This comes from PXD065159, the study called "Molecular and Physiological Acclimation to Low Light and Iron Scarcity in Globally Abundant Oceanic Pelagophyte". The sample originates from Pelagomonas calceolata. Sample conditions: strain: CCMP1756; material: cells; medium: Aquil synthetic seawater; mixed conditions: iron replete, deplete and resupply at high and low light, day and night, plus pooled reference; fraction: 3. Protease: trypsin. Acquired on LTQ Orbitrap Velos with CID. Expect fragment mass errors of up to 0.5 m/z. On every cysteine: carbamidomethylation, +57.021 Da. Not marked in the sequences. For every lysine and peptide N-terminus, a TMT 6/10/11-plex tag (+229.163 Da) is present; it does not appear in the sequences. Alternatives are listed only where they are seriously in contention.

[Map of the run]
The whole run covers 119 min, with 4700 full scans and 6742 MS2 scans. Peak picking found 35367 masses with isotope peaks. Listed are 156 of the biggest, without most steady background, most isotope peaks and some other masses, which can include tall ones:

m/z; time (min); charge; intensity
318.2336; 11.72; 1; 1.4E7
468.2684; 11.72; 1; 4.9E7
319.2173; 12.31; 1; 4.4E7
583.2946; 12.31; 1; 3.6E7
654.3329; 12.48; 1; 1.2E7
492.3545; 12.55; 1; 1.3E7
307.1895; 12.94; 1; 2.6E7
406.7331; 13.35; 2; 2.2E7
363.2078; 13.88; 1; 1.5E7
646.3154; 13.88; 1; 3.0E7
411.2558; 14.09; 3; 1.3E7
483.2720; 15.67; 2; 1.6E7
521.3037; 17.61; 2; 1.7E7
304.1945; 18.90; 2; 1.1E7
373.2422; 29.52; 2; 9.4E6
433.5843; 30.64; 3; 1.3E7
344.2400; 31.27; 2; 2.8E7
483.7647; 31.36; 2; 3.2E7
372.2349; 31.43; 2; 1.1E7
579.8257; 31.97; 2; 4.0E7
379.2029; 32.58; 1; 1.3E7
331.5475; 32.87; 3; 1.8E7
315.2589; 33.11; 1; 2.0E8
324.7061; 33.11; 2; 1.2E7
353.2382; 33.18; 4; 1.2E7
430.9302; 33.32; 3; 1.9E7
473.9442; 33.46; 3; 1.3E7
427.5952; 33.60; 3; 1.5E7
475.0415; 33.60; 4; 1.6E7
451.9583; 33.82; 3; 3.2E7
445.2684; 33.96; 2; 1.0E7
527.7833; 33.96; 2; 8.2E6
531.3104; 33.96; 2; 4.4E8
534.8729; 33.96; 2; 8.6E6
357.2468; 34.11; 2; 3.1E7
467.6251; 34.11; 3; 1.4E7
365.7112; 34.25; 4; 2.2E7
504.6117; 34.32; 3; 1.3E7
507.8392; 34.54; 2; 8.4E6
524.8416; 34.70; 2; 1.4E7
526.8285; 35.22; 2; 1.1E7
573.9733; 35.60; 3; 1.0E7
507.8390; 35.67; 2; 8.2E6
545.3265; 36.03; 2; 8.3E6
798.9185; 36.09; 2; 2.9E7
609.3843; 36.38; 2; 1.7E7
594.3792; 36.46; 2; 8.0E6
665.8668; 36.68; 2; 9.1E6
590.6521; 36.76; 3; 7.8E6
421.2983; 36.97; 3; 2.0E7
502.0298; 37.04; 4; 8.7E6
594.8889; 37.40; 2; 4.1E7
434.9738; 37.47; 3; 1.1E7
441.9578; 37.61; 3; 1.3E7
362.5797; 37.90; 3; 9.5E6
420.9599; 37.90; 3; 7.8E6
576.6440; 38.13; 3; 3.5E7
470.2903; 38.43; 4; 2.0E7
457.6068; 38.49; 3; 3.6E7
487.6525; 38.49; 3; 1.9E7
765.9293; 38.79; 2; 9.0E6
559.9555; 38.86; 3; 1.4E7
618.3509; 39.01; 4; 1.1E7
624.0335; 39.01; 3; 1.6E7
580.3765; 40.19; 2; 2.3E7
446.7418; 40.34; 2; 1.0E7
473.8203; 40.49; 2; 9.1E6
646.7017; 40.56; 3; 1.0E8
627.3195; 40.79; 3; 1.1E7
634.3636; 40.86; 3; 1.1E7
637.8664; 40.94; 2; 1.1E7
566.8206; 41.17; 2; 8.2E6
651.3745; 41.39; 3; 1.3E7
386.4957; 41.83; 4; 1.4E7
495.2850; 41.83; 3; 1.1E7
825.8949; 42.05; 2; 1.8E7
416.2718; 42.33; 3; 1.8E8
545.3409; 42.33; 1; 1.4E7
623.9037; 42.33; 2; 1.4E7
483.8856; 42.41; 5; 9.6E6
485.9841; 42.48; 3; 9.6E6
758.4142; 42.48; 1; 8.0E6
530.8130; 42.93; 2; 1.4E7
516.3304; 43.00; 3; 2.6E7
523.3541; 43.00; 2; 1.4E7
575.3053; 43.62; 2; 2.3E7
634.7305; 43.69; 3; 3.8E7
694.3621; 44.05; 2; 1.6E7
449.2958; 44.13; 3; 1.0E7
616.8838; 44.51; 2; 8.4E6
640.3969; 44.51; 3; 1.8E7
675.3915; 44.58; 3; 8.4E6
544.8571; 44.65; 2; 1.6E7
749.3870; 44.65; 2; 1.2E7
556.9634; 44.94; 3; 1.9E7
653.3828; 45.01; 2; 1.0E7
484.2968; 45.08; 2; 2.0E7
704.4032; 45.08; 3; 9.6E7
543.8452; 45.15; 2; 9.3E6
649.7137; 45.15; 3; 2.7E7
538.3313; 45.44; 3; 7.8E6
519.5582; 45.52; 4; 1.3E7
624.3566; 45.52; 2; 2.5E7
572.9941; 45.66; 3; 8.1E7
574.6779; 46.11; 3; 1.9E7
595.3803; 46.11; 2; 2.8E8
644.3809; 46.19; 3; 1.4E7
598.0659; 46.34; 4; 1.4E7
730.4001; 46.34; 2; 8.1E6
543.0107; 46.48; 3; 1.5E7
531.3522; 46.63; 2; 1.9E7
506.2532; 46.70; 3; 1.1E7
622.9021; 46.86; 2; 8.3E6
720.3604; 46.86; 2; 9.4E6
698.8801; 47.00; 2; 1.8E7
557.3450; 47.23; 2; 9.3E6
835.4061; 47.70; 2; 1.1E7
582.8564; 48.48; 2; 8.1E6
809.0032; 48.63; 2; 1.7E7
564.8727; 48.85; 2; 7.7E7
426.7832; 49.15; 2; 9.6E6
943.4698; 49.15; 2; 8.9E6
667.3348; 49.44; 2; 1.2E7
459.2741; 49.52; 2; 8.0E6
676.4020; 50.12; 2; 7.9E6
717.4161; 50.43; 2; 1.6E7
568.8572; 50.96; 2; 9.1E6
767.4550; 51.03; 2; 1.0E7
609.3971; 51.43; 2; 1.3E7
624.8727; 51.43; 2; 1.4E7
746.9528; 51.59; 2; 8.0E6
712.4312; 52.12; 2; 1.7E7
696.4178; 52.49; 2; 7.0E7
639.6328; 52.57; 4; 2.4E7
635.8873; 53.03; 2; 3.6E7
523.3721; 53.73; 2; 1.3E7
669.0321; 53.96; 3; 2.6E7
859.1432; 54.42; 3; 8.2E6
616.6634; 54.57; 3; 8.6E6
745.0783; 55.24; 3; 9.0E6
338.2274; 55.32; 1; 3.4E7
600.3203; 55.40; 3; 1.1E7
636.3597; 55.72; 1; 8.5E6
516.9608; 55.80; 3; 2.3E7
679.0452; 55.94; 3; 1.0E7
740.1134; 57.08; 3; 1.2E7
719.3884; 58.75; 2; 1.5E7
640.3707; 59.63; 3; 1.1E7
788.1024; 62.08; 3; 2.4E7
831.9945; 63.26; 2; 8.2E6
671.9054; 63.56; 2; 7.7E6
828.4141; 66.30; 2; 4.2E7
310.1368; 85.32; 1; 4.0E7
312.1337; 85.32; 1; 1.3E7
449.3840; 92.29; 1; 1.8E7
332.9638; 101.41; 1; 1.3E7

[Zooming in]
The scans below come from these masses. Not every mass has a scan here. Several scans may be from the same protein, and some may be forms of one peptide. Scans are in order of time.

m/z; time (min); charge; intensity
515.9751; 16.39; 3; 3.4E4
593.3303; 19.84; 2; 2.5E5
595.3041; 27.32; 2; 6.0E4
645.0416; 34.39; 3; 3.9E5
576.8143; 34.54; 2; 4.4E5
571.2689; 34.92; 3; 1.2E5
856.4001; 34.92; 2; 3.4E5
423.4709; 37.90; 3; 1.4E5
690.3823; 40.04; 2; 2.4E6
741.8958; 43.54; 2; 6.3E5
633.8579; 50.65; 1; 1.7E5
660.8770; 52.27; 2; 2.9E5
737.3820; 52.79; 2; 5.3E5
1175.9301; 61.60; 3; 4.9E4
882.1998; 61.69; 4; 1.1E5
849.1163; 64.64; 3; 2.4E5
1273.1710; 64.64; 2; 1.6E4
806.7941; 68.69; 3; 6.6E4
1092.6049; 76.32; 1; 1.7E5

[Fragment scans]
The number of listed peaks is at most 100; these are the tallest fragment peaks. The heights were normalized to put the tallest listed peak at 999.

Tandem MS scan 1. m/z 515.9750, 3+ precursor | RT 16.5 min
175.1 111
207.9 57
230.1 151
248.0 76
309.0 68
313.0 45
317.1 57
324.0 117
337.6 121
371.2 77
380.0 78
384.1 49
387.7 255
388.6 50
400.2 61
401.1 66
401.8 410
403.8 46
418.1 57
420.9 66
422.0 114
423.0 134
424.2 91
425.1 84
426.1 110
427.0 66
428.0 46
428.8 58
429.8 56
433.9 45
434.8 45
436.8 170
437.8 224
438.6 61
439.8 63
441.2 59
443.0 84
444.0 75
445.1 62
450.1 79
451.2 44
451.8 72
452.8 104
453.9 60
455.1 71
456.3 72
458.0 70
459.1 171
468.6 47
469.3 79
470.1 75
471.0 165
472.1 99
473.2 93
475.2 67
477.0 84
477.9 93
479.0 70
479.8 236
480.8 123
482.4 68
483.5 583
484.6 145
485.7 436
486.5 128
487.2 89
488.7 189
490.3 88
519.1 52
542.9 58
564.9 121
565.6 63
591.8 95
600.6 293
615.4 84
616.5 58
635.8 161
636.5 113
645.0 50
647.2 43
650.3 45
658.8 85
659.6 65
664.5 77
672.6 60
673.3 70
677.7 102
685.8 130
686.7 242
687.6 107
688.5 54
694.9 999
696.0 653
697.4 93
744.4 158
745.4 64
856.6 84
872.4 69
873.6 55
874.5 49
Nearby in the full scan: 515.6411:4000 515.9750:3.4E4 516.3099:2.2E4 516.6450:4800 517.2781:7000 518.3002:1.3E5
Explained peaks: y1 +R (175.1); y7 (744.4); y8 +Q (872.4); y8^2 (436.8); y9^2 +K (615.4); b1 +S (317.1); b3^2 +KQ (401.8); b6^2 +PQT (564.9); b7^2 +A (600.6); b8^2 +A (635.8); b9^2 +T (686.7); y7 M+1 (745.4)
Proposed peptides: {"SKQPQTAATR": "95%"}

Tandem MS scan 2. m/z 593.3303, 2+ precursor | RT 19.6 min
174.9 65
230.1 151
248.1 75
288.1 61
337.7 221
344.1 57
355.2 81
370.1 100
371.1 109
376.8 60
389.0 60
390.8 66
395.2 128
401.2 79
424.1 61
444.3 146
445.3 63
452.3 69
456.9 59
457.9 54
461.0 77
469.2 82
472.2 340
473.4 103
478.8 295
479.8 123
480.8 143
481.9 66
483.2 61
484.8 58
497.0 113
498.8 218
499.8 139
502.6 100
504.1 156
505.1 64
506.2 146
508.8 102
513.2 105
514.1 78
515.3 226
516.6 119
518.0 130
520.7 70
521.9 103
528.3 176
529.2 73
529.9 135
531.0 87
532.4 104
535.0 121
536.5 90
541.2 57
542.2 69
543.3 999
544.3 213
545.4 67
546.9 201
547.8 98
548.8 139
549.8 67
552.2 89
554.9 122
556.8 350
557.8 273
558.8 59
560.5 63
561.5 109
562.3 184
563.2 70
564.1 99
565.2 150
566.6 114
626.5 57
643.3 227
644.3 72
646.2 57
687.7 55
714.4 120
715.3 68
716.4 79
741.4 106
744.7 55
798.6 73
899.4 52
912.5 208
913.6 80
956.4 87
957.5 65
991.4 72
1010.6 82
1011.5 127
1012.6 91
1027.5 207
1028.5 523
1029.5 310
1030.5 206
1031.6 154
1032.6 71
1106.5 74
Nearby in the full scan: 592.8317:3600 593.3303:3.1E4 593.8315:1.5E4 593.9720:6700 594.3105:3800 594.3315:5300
Explained peaks: y1 +R (174.9); y6 (643.3); y7 +A (714.4); y10 +GGA (899.4); b2 +GG (344.1); b3 +G (401.2); b4 +A (472.2); b5 +A (543.3); b7 +PT (741.4); b8 +G (798.6); b9 +N (912.5); b10 +V (1011.5); a4 (444.3); b4 M+1 (473.4); b5 M+1 (544.3); y6 M+1 (644.3); y7 M+1 (715.3); b9 M+1 (913.6); b10 M+1 (1012.6)
Proposed peptides: {"GGGAAPTGNVR": "99%"}

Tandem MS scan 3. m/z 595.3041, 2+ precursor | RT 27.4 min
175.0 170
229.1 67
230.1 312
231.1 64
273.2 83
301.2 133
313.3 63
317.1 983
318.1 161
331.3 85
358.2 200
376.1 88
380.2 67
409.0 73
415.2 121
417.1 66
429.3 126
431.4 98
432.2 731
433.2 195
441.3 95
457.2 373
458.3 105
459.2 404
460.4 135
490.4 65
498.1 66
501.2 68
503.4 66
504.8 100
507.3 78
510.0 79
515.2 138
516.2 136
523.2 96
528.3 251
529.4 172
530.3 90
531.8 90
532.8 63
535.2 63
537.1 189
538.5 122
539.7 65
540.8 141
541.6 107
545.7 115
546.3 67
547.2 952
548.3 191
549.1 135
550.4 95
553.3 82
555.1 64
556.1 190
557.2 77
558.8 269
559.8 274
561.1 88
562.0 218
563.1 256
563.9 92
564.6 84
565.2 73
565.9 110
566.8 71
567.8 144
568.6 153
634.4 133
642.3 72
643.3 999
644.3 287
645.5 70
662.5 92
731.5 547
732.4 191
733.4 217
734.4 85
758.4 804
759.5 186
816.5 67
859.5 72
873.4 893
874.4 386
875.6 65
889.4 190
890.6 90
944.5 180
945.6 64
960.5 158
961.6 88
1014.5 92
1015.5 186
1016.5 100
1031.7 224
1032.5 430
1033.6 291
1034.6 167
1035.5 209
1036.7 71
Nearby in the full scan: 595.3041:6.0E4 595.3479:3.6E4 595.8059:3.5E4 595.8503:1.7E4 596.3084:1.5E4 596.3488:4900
Explained peaks: y1 +R (175.0); y3 +AA (317.1); y4 +D (432.2); y5 +D (547.2); y7 +AD (733.4); y9 +GV (889.4); b1 +A (301.2); b2 +G (358.2); b3 +V (457.2); b4 +A (528.3); b5 +D (643.3); b6 +D (758.4); b7 +D (873.4); b8 +A (944.5); b9 +A (1015.5); y2-17 (229.1); y4-17 (415.2); a1 (273.2); a3 (429.3); y4 M+1 (433.2); b3 M+1 (458.3); y5 M+1 (548.3); b5 M+1 (644.3); y7 M+1 (734.4); b6 M+1 (759.5); b7 M+1 (874.4); y9 M+1 (890.6); b8 M+1 (945.6); b9 M+1 (1016.5)
Proposed peptides: {"AGVADDDAAR": "99%"}

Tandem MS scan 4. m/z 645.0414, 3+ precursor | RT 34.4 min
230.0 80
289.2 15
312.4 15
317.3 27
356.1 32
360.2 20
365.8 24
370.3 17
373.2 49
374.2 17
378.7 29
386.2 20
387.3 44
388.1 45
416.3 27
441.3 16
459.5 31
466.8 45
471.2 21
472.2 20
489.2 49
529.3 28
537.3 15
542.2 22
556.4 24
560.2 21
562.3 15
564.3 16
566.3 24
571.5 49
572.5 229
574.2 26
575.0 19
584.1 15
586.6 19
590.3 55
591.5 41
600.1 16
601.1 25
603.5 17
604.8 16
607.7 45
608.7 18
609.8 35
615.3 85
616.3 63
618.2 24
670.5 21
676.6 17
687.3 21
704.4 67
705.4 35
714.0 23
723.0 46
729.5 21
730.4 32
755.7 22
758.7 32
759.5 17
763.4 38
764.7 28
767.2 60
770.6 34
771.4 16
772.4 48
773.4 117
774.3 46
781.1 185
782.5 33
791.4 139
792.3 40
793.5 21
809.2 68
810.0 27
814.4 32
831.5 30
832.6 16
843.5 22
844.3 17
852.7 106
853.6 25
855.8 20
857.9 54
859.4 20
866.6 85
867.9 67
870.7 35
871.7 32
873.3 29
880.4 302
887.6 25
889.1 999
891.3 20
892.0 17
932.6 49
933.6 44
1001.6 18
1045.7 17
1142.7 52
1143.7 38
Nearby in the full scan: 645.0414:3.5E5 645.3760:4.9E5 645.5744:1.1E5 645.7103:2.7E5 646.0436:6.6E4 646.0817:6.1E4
Explained peaks: y3 +PTR (373.2); y4 +K (730.4); y5 +T (831.5); y6 +T (932.6); y8 +PI (1142.7); y9^2 +S (615.3); y11^2 +TN (723.0); b1 +S (317.3); b2 +A (388.1); b3 +T (489.2); b4 +T (590.3); b5 +N (704.4); b6 +S (791.4); b8 +PI (1001.6); b11^2 +TTK (781.1); b13^2 +PT (880.4); y3-17 (356.1); b5-17 (687.3); y12^2 or b6-18 (773.4); y3 M+1 (374.2); b5 M+1 (705.4); b6 M+1 (792.3); y5 M+1 (832.6); y8 M+1 (1143.7)
Proposed peptides: {"SATTNSPITTKPTR": "99%"}

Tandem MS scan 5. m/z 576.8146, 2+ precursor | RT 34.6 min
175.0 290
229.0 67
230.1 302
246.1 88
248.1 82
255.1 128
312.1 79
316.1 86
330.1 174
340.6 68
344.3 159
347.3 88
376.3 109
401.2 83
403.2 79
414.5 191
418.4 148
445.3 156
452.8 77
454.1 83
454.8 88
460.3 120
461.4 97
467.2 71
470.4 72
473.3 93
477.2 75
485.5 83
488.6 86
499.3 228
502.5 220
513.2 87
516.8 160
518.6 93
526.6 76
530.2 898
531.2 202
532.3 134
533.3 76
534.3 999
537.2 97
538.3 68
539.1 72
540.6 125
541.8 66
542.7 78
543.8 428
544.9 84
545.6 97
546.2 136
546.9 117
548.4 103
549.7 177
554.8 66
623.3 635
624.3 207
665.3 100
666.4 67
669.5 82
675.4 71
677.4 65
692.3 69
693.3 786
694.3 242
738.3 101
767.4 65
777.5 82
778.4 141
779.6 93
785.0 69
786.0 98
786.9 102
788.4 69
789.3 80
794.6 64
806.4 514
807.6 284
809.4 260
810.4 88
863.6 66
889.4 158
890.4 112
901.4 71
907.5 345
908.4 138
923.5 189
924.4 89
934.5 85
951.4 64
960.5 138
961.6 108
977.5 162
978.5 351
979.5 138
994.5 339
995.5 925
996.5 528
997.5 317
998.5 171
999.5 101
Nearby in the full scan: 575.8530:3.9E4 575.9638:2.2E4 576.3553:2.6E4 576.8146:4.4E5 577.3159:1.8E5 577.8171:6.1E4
Explained peaks: y1 +R (175.0); y2 +A (246.1); y3 +T (347.3); y4 +I (460.3); y5 +Y (623.3); y5^2 (312.1); y7 +GE (809.4); b1 +N (344.3); b2 +G (401.2); b3 +E (530.2); b4 +Y (693.3); b5 +I (806.4); b6 +T (907.5); b7 +A (978.5); y2-17 (229.0); y3-17 (330.1); b3-17 (513.2); b4-18 (675.4); b5-18 (788.4); b5-17 (789.3); b6-18 (889.4); b7-18 (960.5); b3 M+1 (531.2); y5 M+1 (624.3); b4 M+1 (694.3); b5 M+1 (807.6); y7 M+1 (810.4); b6 M+1 (908.4); b7 M+1 (979.5)
Proposed peptides: {"NGEYITAR": "99%"}

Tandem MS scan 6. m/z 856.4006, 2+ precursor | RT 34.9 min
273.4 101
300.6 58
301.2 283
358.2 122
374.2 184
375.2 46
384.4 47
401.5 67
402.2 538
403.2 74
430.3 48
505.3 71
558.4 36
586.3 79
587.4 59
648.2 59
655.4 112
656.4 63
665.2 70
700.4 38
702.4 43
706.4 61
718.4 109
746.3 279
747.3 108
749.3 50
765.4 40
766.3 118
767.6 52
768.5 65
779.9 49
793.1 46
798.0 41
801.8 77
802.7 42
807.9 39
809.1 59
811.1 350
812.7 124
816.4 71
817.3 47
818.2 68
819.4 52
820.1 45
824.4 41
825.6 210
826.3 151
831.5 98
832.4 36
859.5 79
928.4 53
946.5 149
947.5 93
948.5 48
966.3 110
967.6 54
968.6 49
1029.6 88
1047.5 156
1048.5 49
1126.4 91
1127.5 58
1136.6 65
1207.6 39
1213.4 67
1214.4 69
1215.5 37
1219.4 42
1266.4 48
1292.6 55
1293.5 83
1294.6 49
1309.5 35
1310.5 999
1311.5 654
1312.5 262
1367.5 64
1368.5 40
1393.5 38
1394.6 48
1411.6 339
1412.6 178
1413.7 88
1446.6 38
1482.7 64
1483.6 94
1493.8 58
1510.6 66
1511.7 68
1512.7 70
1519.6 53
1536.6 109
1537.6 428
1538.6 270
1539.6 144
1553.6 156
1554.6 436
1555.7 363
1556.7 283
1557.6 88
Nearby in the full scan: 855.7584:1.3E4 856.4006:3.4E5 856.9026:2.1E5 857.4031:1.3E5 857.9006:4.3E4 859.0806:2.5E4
Explained peaks: y4 (505.3); y5 +C (665.2); y6 +T (766.3); y8 +IS (966.3); y9 +C (1126.4); y10 +S (1213.4); y11 +P (1310.5); y12 +T (1411.6); y12^2 (706.4); b1 +A (301.2); b2 +T (402.2); b4 +PS (586.3); b5 +C (746.3); b6 +I (859.5); b7 +S (946.5); b8 +T (1047.5); b9 +C (1207.6); b12 +TND (1537.6); y5-17 (648.2); y6-17 (749.3); y11-18 (1292.6); y11-17 (1293.5); b7-18 (928.4); b8-18 (1029.6); b12-18 (1519.6); a2 (374.2); a4 (558.4); a5 (718.4); a6 (831.5); b2 M+1 (403.2); b5 M+1 (747.3); b7 M+1 (947.5); b8 M+1 (1048.5); y9 M+1 (1127.5); y11-17 M+1 (1294.6); y11 M+1 (1311.5); y12 M+1 (1412.6); b12 M+1 (1538.6)
Proposed peptides: {"ATPSCISTCTNDR": "99%"}

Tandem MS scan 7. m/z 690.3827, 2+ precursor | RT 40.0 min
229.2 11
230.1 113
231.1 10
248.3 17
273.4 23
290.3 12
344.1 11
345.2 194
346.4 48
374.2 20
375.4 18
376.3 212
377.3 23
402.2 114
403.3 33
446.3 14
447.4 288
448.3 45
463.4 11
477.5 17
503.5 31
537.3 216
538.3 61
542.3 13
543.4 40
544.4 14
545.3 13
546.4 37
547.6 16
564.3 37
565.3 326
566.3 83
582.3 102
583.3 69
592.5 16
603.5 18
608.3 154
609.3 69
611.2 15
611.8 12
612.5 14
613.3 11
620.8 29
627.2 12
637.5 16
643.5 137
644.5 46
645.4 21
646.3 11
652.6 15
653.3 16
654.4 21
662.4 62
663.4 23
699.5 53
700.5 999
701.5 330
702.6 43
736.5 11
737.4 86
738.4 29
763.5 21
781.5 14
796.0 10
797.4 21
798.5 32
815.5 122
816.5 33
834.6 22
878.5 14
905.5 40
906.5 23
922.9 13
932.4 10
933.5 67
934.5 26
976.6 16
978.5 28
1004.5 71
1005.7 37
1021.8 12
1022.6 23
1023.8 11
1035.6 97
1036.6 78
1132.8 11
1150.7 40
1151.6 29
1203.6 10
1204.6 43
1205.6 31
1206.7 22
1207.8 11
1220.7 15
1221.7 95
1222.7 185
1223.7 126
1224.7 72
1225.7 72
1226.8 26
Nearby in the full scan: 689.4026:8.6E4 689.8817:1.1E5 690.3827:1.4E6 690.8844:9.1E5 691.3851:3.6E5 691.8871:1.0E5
Explained peaks: y1 +K (376.3); y2 +A (447.4); y3 +V (546.4); y4 +P (643.5); y5 +G (700.5); y6 +D (815.5); y7 +Y (978.5); y8 +G (1035.6); b1 +D (345.2); b2 +G (402.2); b3 +Y (565.3); b5 +DG (737.4); b7 +PV (933.5); b8 +A (1004.5); y6-18 (797.4); y6-17 (798.5); b4-18 (662.4); a2 (374.2); a3 (537.3); a7 (905.5); y1 M+1 (377.3); b2 M+1 (403.3); y2 M+1 (448.3); y3 M+1 (547.6); b3 M+1 (566.3); y4 M+1 (644.5); b4-18 M+1 (663.4); y5 M+1 (701.5); b5 M+1 (738.4); b7 M+1 (934.5); b8 M+1 (1005.7); y8 M+1 (1036.6)
Proposed peptides: {"DGYDGPVAK": "99%"}

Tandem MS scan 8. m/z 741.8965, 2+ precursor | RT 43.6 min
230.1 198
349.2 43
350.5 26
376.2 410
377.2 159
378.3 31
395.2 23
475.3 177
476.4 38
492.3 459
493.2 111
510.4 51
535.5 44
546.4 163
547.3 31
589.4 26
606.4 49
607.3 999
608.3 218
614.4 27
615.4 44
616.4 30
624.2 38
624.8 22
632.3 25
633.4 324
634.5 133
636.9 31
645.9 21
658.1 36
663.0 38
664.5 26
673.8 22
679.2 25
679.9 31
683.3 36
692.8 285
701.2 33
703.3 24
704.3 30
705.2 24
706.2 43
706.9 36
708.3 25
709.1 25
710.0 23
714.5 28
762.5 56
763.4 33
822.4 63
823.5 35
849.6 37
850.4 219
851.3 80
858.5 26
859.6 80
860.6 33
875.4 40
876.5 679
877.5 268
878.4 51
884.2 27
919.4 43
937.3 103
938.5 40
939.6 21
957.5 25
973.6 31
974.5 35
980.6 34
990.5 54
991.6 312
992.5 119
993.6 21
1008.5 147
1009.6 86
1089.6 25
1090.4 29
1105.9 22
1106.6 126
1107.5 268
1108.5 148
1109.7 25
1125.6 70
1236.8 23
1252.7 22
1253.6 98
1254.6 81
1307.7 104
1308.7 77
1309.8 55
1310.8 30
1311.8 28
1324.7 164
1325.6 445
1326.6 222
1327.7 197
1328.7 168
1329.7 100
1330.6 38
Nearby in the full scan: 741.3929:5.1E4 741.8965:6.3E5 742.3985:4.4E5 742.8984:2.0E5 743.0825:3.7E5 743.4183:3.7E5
Explained peaks: y1 +K (376.2); y2 +V (475.3); y3 +A (546.4); y4 +S (633.4); y5 +E (762.5); y6 +N (876.5); y7 +D (991.6); y8 +D (1106.6); b1 +F (377.2); b2 +D (492.3); b3 +D (607.3); b5 +NE (850.4); b6 +S (937.3); b7 +A (1008.5); b8 +V (1107.5); y4-18 (615.4); y6-18 (858.5); y7-18 (973.6); y7-17 (974.5); b3-18 (589.4); b4-18 (703.3); b4-17 (704.3); b6-18 (919.4); b7-18 (990.5); b8-17 (1090.4); a1 (349.2); a5 (822.4); b1 M+1 (378.3); y2 M+1 (476.4); b2 M+1 (493.2); y3 M+1 (547.3); b3 M+1 (608.3); y4 M+1 (634.5); y5 M+1 (763.4); b5 M+1 (851.3); y6 M+1 (877.5); b6 M+1 (938.5); y7 M+1 (992.5); b7 M+1 (1009.6); b8 M+1 (1108.5)
Proposed peptides: {"FDDNESAVK": "99%"}

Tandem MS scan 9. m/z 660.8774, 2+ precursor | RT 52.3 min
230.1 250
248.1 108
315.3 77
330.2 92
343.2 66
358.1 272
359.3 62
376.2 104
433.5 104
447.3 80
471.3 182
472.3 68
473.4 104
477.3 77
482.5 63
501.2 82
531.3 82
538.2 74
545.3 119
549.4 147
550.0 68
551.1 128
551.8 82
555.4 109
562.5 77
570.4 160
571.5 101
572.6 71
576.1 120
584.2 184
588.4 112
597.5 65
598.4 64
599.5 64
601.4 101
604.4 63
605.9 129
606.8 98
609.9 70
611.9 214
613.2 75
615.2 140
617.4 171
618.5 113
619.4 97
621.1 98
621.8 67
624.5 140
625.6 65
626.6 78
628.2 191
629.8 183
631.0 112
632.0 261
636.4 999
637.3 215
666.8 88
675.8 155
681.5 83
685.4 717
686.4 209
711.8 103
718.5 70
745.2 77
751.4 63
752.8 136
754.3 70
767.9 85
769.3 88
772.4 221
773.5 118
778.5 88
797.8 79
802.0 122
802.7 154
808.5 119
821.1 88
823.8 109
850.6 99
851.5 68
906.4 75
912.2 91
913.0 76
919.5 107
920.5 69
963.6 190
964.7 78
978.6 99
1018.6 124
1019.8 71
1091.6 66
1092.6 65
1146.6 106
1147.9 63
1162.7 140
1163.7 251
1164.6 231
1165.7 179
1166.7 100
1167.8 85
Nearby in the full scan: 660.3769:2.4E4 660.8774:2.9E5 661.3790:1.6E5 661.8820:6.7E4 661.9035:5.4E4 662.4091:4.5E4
Explained peaks: y4 (549.4); y5 +S (636.4); y6 +D (751.4); y6^2 (376.2); y7 +V (850.6); y8 +I (963.6); y8^2 (482.5); b1 +Q (358.1); b2 +I (471.3); b3 +V (570.4); b4 +D (685.4); b5 +S (772.4); b6 +F (919.5); b7 +V (1018.6); b8 +Q (1146.6); a1 (330.2); b1 M+1 (359.3); b2 M+1 (472.3); y5 M+1 (637.3); b4 M+1 (686.4); b5 M+1 (773.5); y7 M+1 (851.5); b6 M+1 (920.5); y8 M+1 (964.7)
Proposed peptides: {"QIVDSFVQR": "98%"}

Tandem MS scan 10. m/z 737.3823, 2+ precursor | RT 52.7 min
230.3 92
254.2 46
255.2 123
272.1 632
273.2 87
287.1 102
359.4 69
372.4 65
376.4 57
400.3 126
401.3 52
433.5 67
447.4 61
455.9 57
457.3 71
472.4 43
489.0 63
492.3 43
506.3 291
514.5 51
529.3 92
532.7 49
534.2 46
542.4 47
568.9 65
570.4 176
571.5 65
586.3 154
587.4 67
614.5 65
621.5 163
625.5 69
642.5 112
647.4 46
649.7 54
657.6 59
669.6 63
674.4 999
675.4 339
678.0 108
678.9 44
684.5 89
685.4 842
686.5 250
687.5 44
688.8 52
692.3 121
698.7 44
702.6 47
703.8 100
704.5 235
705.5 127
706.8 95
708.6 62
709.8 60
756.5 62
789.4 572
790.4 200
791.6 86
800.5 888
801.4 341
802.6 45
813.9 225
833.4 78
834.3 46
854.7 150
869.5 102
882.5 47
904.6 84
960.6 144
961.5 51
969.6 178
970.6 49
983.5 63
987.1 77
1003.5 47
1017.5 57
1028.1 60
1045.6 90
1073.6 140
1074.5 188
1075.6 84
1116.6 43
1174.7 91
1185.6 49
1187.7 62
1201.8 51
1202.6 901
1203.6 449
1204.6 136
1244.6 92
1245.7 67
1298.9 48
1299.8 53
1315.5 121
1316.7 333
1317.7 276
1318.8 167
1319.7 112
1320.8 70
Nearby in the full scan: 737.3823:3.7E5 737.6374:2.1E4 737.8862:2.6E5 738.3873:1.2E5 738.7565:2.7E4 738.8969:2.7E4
Explained peaks: y2 +PR (272.1); y5 +CLE (674.4); y6 +D (789.4); y8 +LD (1017.5); y9 +G (1074.5); y10 +L (1187.7); b1 +G (287.1); b2 +L (400.3); b3 +G (457.3); b4 +L (570.4); b5 +D (685.4); b6 +D (800.5); b7 +C (960.6); b8 +L (1073.6); b9 +E (1202.6); y2-18 (254.2); y2-17 (255.2); a2 (372.4); a4 (542.4); a8 (1045.6); b4 M+1 (571.5); y5 M+1 (675.4); b5 M+1 (686.5); y6 M+1 (790.4); b6 M+1 (801.4); b7 M+1 (961.5); y9 M+1 (1075.6); b9 M+1 (1203.6)
Proposed peptides: {"GLGLDDCLEPR": "99%"}

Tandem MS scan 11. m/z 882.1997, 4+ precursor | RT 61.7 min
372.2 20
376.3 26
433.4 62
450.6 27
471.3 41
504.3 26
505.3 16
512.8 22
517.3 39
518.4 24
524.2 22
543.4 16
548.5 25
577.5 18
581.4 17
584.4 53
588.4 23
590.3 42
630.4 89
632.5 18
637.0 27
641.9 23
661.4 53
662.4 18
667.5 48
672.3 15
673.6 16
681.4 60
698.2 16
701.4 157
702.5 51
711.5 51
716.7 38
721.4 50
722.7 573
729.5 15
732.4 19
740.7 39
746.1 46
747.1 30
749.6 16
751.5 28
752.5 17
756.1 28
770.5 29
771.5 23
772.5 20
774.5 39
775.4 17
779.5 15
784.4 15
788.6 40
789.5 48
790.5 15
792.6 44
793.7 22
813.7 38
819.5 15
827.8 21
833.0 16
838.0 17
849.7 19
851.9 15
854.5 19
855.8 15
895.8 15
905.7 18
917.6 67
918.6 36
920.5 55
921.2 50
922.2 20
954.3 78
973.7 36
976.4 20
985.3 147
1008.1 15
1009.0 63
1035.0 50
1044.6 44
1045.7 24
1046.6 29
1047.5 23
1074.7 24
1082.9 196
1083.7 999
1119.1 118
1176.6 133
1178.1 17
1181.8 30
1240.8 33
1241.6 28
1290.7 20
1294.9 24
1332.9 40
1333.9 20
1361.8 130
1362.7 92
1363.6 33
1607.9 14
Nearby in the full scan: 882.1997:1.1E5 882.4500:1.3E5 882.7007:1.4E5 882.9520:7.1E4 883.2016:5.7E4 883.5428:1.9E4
Explained peaks: y1 +K (376.3); y2 +Q (504.3); y3 +Y (667.5); y6^2 +EEK (641.9); y11^2 (920.5); y12^2 +E (985.3); y14^2 +PV (1082.9); y14^3 (722.7); y17^2 +EDA (1240.8); b3 +MGV (517.3); b4 +L (630.4); b5 +A (701.4); b6 +S (788.6); b7 +E (917.6); b8 +E (1046.6); b10 +ED (1290.7); b11 +A (1361.8); b5 M+1 (702.5); b7 M+1 (918.6); b8 M+1 (1047.5); b11 M+1 (1362.7)
Proposed peptides: {"MGVLASEEEDAPVEVDDDIEEKYQK": "99%"}

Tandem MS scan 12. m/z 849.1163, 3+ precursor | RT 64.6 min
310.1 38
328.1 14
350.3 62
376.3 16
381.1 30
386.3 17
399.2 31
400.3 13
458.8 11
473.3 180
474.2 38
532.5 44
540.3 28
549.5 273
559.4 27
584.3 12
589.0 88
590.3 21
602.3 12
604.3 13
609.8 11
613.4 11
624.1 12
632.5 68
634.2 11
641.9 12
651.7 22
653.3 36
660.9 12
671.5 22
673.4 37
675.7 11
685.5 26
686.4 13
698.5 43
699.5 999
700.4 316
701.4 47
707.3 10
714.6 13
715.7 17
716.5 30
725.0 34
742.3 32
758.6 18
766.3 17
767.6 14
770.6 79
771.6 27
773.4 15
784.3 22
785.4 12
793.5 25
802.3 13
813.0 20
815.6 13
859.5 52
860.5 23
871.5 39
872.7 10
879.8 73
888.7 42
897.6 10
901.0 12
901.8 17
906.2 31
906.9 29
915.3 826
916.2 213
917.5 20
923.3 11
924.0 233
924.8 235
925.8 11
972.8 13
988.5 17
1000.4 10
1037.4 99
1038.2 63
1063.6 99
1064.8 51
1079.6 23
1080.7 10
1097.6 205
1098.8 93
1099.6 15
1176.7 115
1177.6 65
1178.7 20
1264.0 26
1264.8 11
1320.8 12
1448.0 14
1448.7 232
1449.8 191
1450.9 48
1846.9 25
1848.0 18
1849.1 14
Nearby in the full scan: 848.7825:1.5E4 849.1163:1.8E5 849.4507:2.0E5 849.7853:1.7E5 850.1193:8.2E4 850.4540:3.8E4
Explained peaks: y2 +PK (473.3); y4 +PE (699.5); y4^2 (350.3); y5 +A (770.6); y6 +T (871.5); y8 +PE (1097.6); y8^2 (549.5); y11^2 +SGQ (685.5); b3 +SLE (559.4); b4 +N (673.4); b5 +W (859.5); b7 +GF (1063.6); b8 +L (1176.7); b8^2 (589.0); b9^2 +S (632.5); b11 +GQ (1448.7); b11^2 (725.0); b15 (1846.9); b15^2 (924.0); b17^2 +PE (1037.4); y8-18 (1079.6); b15-18^2 (915.3); y2 M+1 (474.2); y4 M+1 (700.4); y5 M+1 (771.6); b5 M+1 (860.5); y6 M+1 (872.7); y8-18 M+1 (1080.7); y8 M+1 (1098.8); b8 M+1 (1177.6); b11 M+1 (1449.8); b15 M+1 (1848.0)
Proposed peptides: {"SLENWGFLSGQPETAPEPK": "99%"}

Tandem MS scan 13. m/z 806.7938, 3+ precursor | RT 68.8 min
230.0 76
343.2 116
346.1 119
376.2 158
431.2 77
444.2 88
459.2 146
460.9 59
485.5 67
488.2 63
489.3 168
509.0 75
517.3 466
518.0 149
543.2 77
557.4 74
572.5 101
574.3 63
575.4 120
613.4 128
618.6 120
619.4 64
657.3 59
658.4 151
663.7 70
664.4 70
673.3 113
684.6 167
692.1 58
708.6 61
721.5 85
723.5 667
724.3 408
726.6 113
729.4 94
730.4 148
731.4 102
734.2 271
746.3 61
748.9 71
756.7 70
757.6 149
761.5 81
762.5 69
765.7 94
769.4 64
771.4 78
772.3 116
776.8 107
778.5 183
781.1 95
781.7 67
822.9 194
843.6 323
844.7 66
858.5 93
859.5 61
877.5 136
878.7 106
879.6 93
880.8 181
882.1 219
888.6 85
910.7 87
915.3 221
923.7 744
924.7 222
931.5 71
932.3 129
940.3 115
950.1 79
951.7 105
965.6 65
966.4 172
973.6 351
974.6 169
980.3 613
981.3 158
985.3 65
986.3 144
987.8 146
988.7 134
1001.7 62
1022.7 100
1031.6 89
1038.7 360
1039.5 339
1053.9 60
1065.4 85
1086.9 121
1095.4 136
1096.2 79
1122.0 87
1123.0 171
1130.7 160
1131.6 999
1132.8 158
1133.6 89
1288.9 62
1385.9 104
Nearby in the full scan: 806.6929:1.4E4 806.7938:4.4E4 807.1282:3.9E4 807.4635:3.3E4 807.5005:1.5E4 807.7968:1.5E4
Explained peaks: y1 +K (376.2); y2 +L (489.3); y3 +E (618.6); y4 +C (778.5); y5 +V (877.5); y6^2 +R (517.3); y10^2 (723.5); y11^2 +D (781.1); y14^2 +TAE (931.5); y16^2 +TL (1038.7); b1 +L (343.2); b2 +T (444.2); b3 +L (557.4); b4 +T (658.4); b5 +A (729.4); b6 +E (858.5); b7 +D (973.6); b11 (1385.9); b12^2 +R (771.4); b15^2 +VCE (965.6); y4-17 (761.5); y7-18 (1130.7); y7-17 (1131.6); b11-18^2 (684.6); b7 M+1 (974.6)
Proposed peptides: {"LTLTAEDLLADRVCELK": "99%"}

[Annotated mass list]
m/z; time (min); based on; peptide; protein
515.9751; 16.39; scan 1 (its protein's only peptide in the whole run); SKQPQTAATR; J domain-containing protein (A0A7S4ECA9) (rests on one peptide)
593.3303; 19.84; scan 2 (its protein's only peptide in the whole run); GGGAAPTGNVR; RRM domain-containing protein (A0A7S4A7A0) (rests on one peptide)
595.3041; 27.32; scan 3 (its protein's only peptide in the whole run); AGVADDDAAR; SET domain-containing protein (A0A7S3ZJD3) (rests on one peptide)
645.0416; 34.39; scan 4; SATTNSPITTKPTR; HTH OST-type domain-containing protein (A0A7S3ZN35)
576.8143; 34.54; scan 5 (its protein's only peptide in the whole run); NGEYITAR; subtilisin (A0A8J2SES2) (rests on one peptide)
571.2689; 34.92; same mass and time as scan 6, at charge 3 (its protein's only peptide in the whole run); ATPSCISTCTNDR; Uncharacterized protein (A0A8J2X4P5) (rests on one peptide)
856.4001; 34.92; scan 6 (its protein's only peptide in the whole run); ATPSCISTCTNDR; Uncharacterized protein (A0A8J2X4P5) (rests on one peptide)
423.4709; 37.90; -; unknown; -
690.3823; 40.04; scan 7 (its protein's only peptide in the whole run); DGYDGPVAK; ATP synthase subunit b (A0A7S3ZNE8) (rests on one peptide)
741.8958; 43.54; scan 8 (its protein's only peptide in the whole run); FDDNESAVK; XRRM domain-containing protein (A0A8J2WUQ7) (rests on one peptide)
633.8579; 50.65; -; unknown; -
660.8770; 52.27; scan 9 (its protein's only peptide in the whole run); QIVDSFVQR; Uncharacterized protein (A0A8J2X435) (rests on one peptide)
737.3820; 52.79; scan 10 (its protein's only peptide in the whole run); GLGLDDCLEPR; RuvB-like helicase (A0A7S4E9J7) (rests on one peptide)
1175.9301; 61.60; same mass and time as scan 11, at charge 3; MGVLASEEEDAPVEVDDDIEEKYQK; fructose-bisphosphatase (A0A8J2SR33)
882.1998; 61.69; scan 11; MGVLASEEEDAPVEVDDDIEEKYQK; fructose-bisphosphatase (A0A8J2SR33)
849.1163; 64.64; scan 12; SLENWGFLSGQPETAPEPK; HTH OST-type domain-containing protein (A0A7S3ZN35)
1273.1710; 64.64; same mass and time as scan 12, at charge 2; SLENWGFLSGQPETAPEPK; HTH OST-type domain-containing protein (A0A7S3ZN35)
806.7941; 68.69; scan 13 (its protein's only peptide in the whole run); LTLTAEDLLADRVCELK; PITH domain-containing protein (A0A8J2SNI6) (rests on one peptide)
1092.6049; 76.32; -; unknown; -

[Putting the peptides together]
- Scans 4 and 12: 2 peptides of HTH OST-type domain-containing protein (PCAL00307_LOCUS3909, A0A7S3ZN35). These scans cover residues 145-158 and 389-407 of its 547 residues.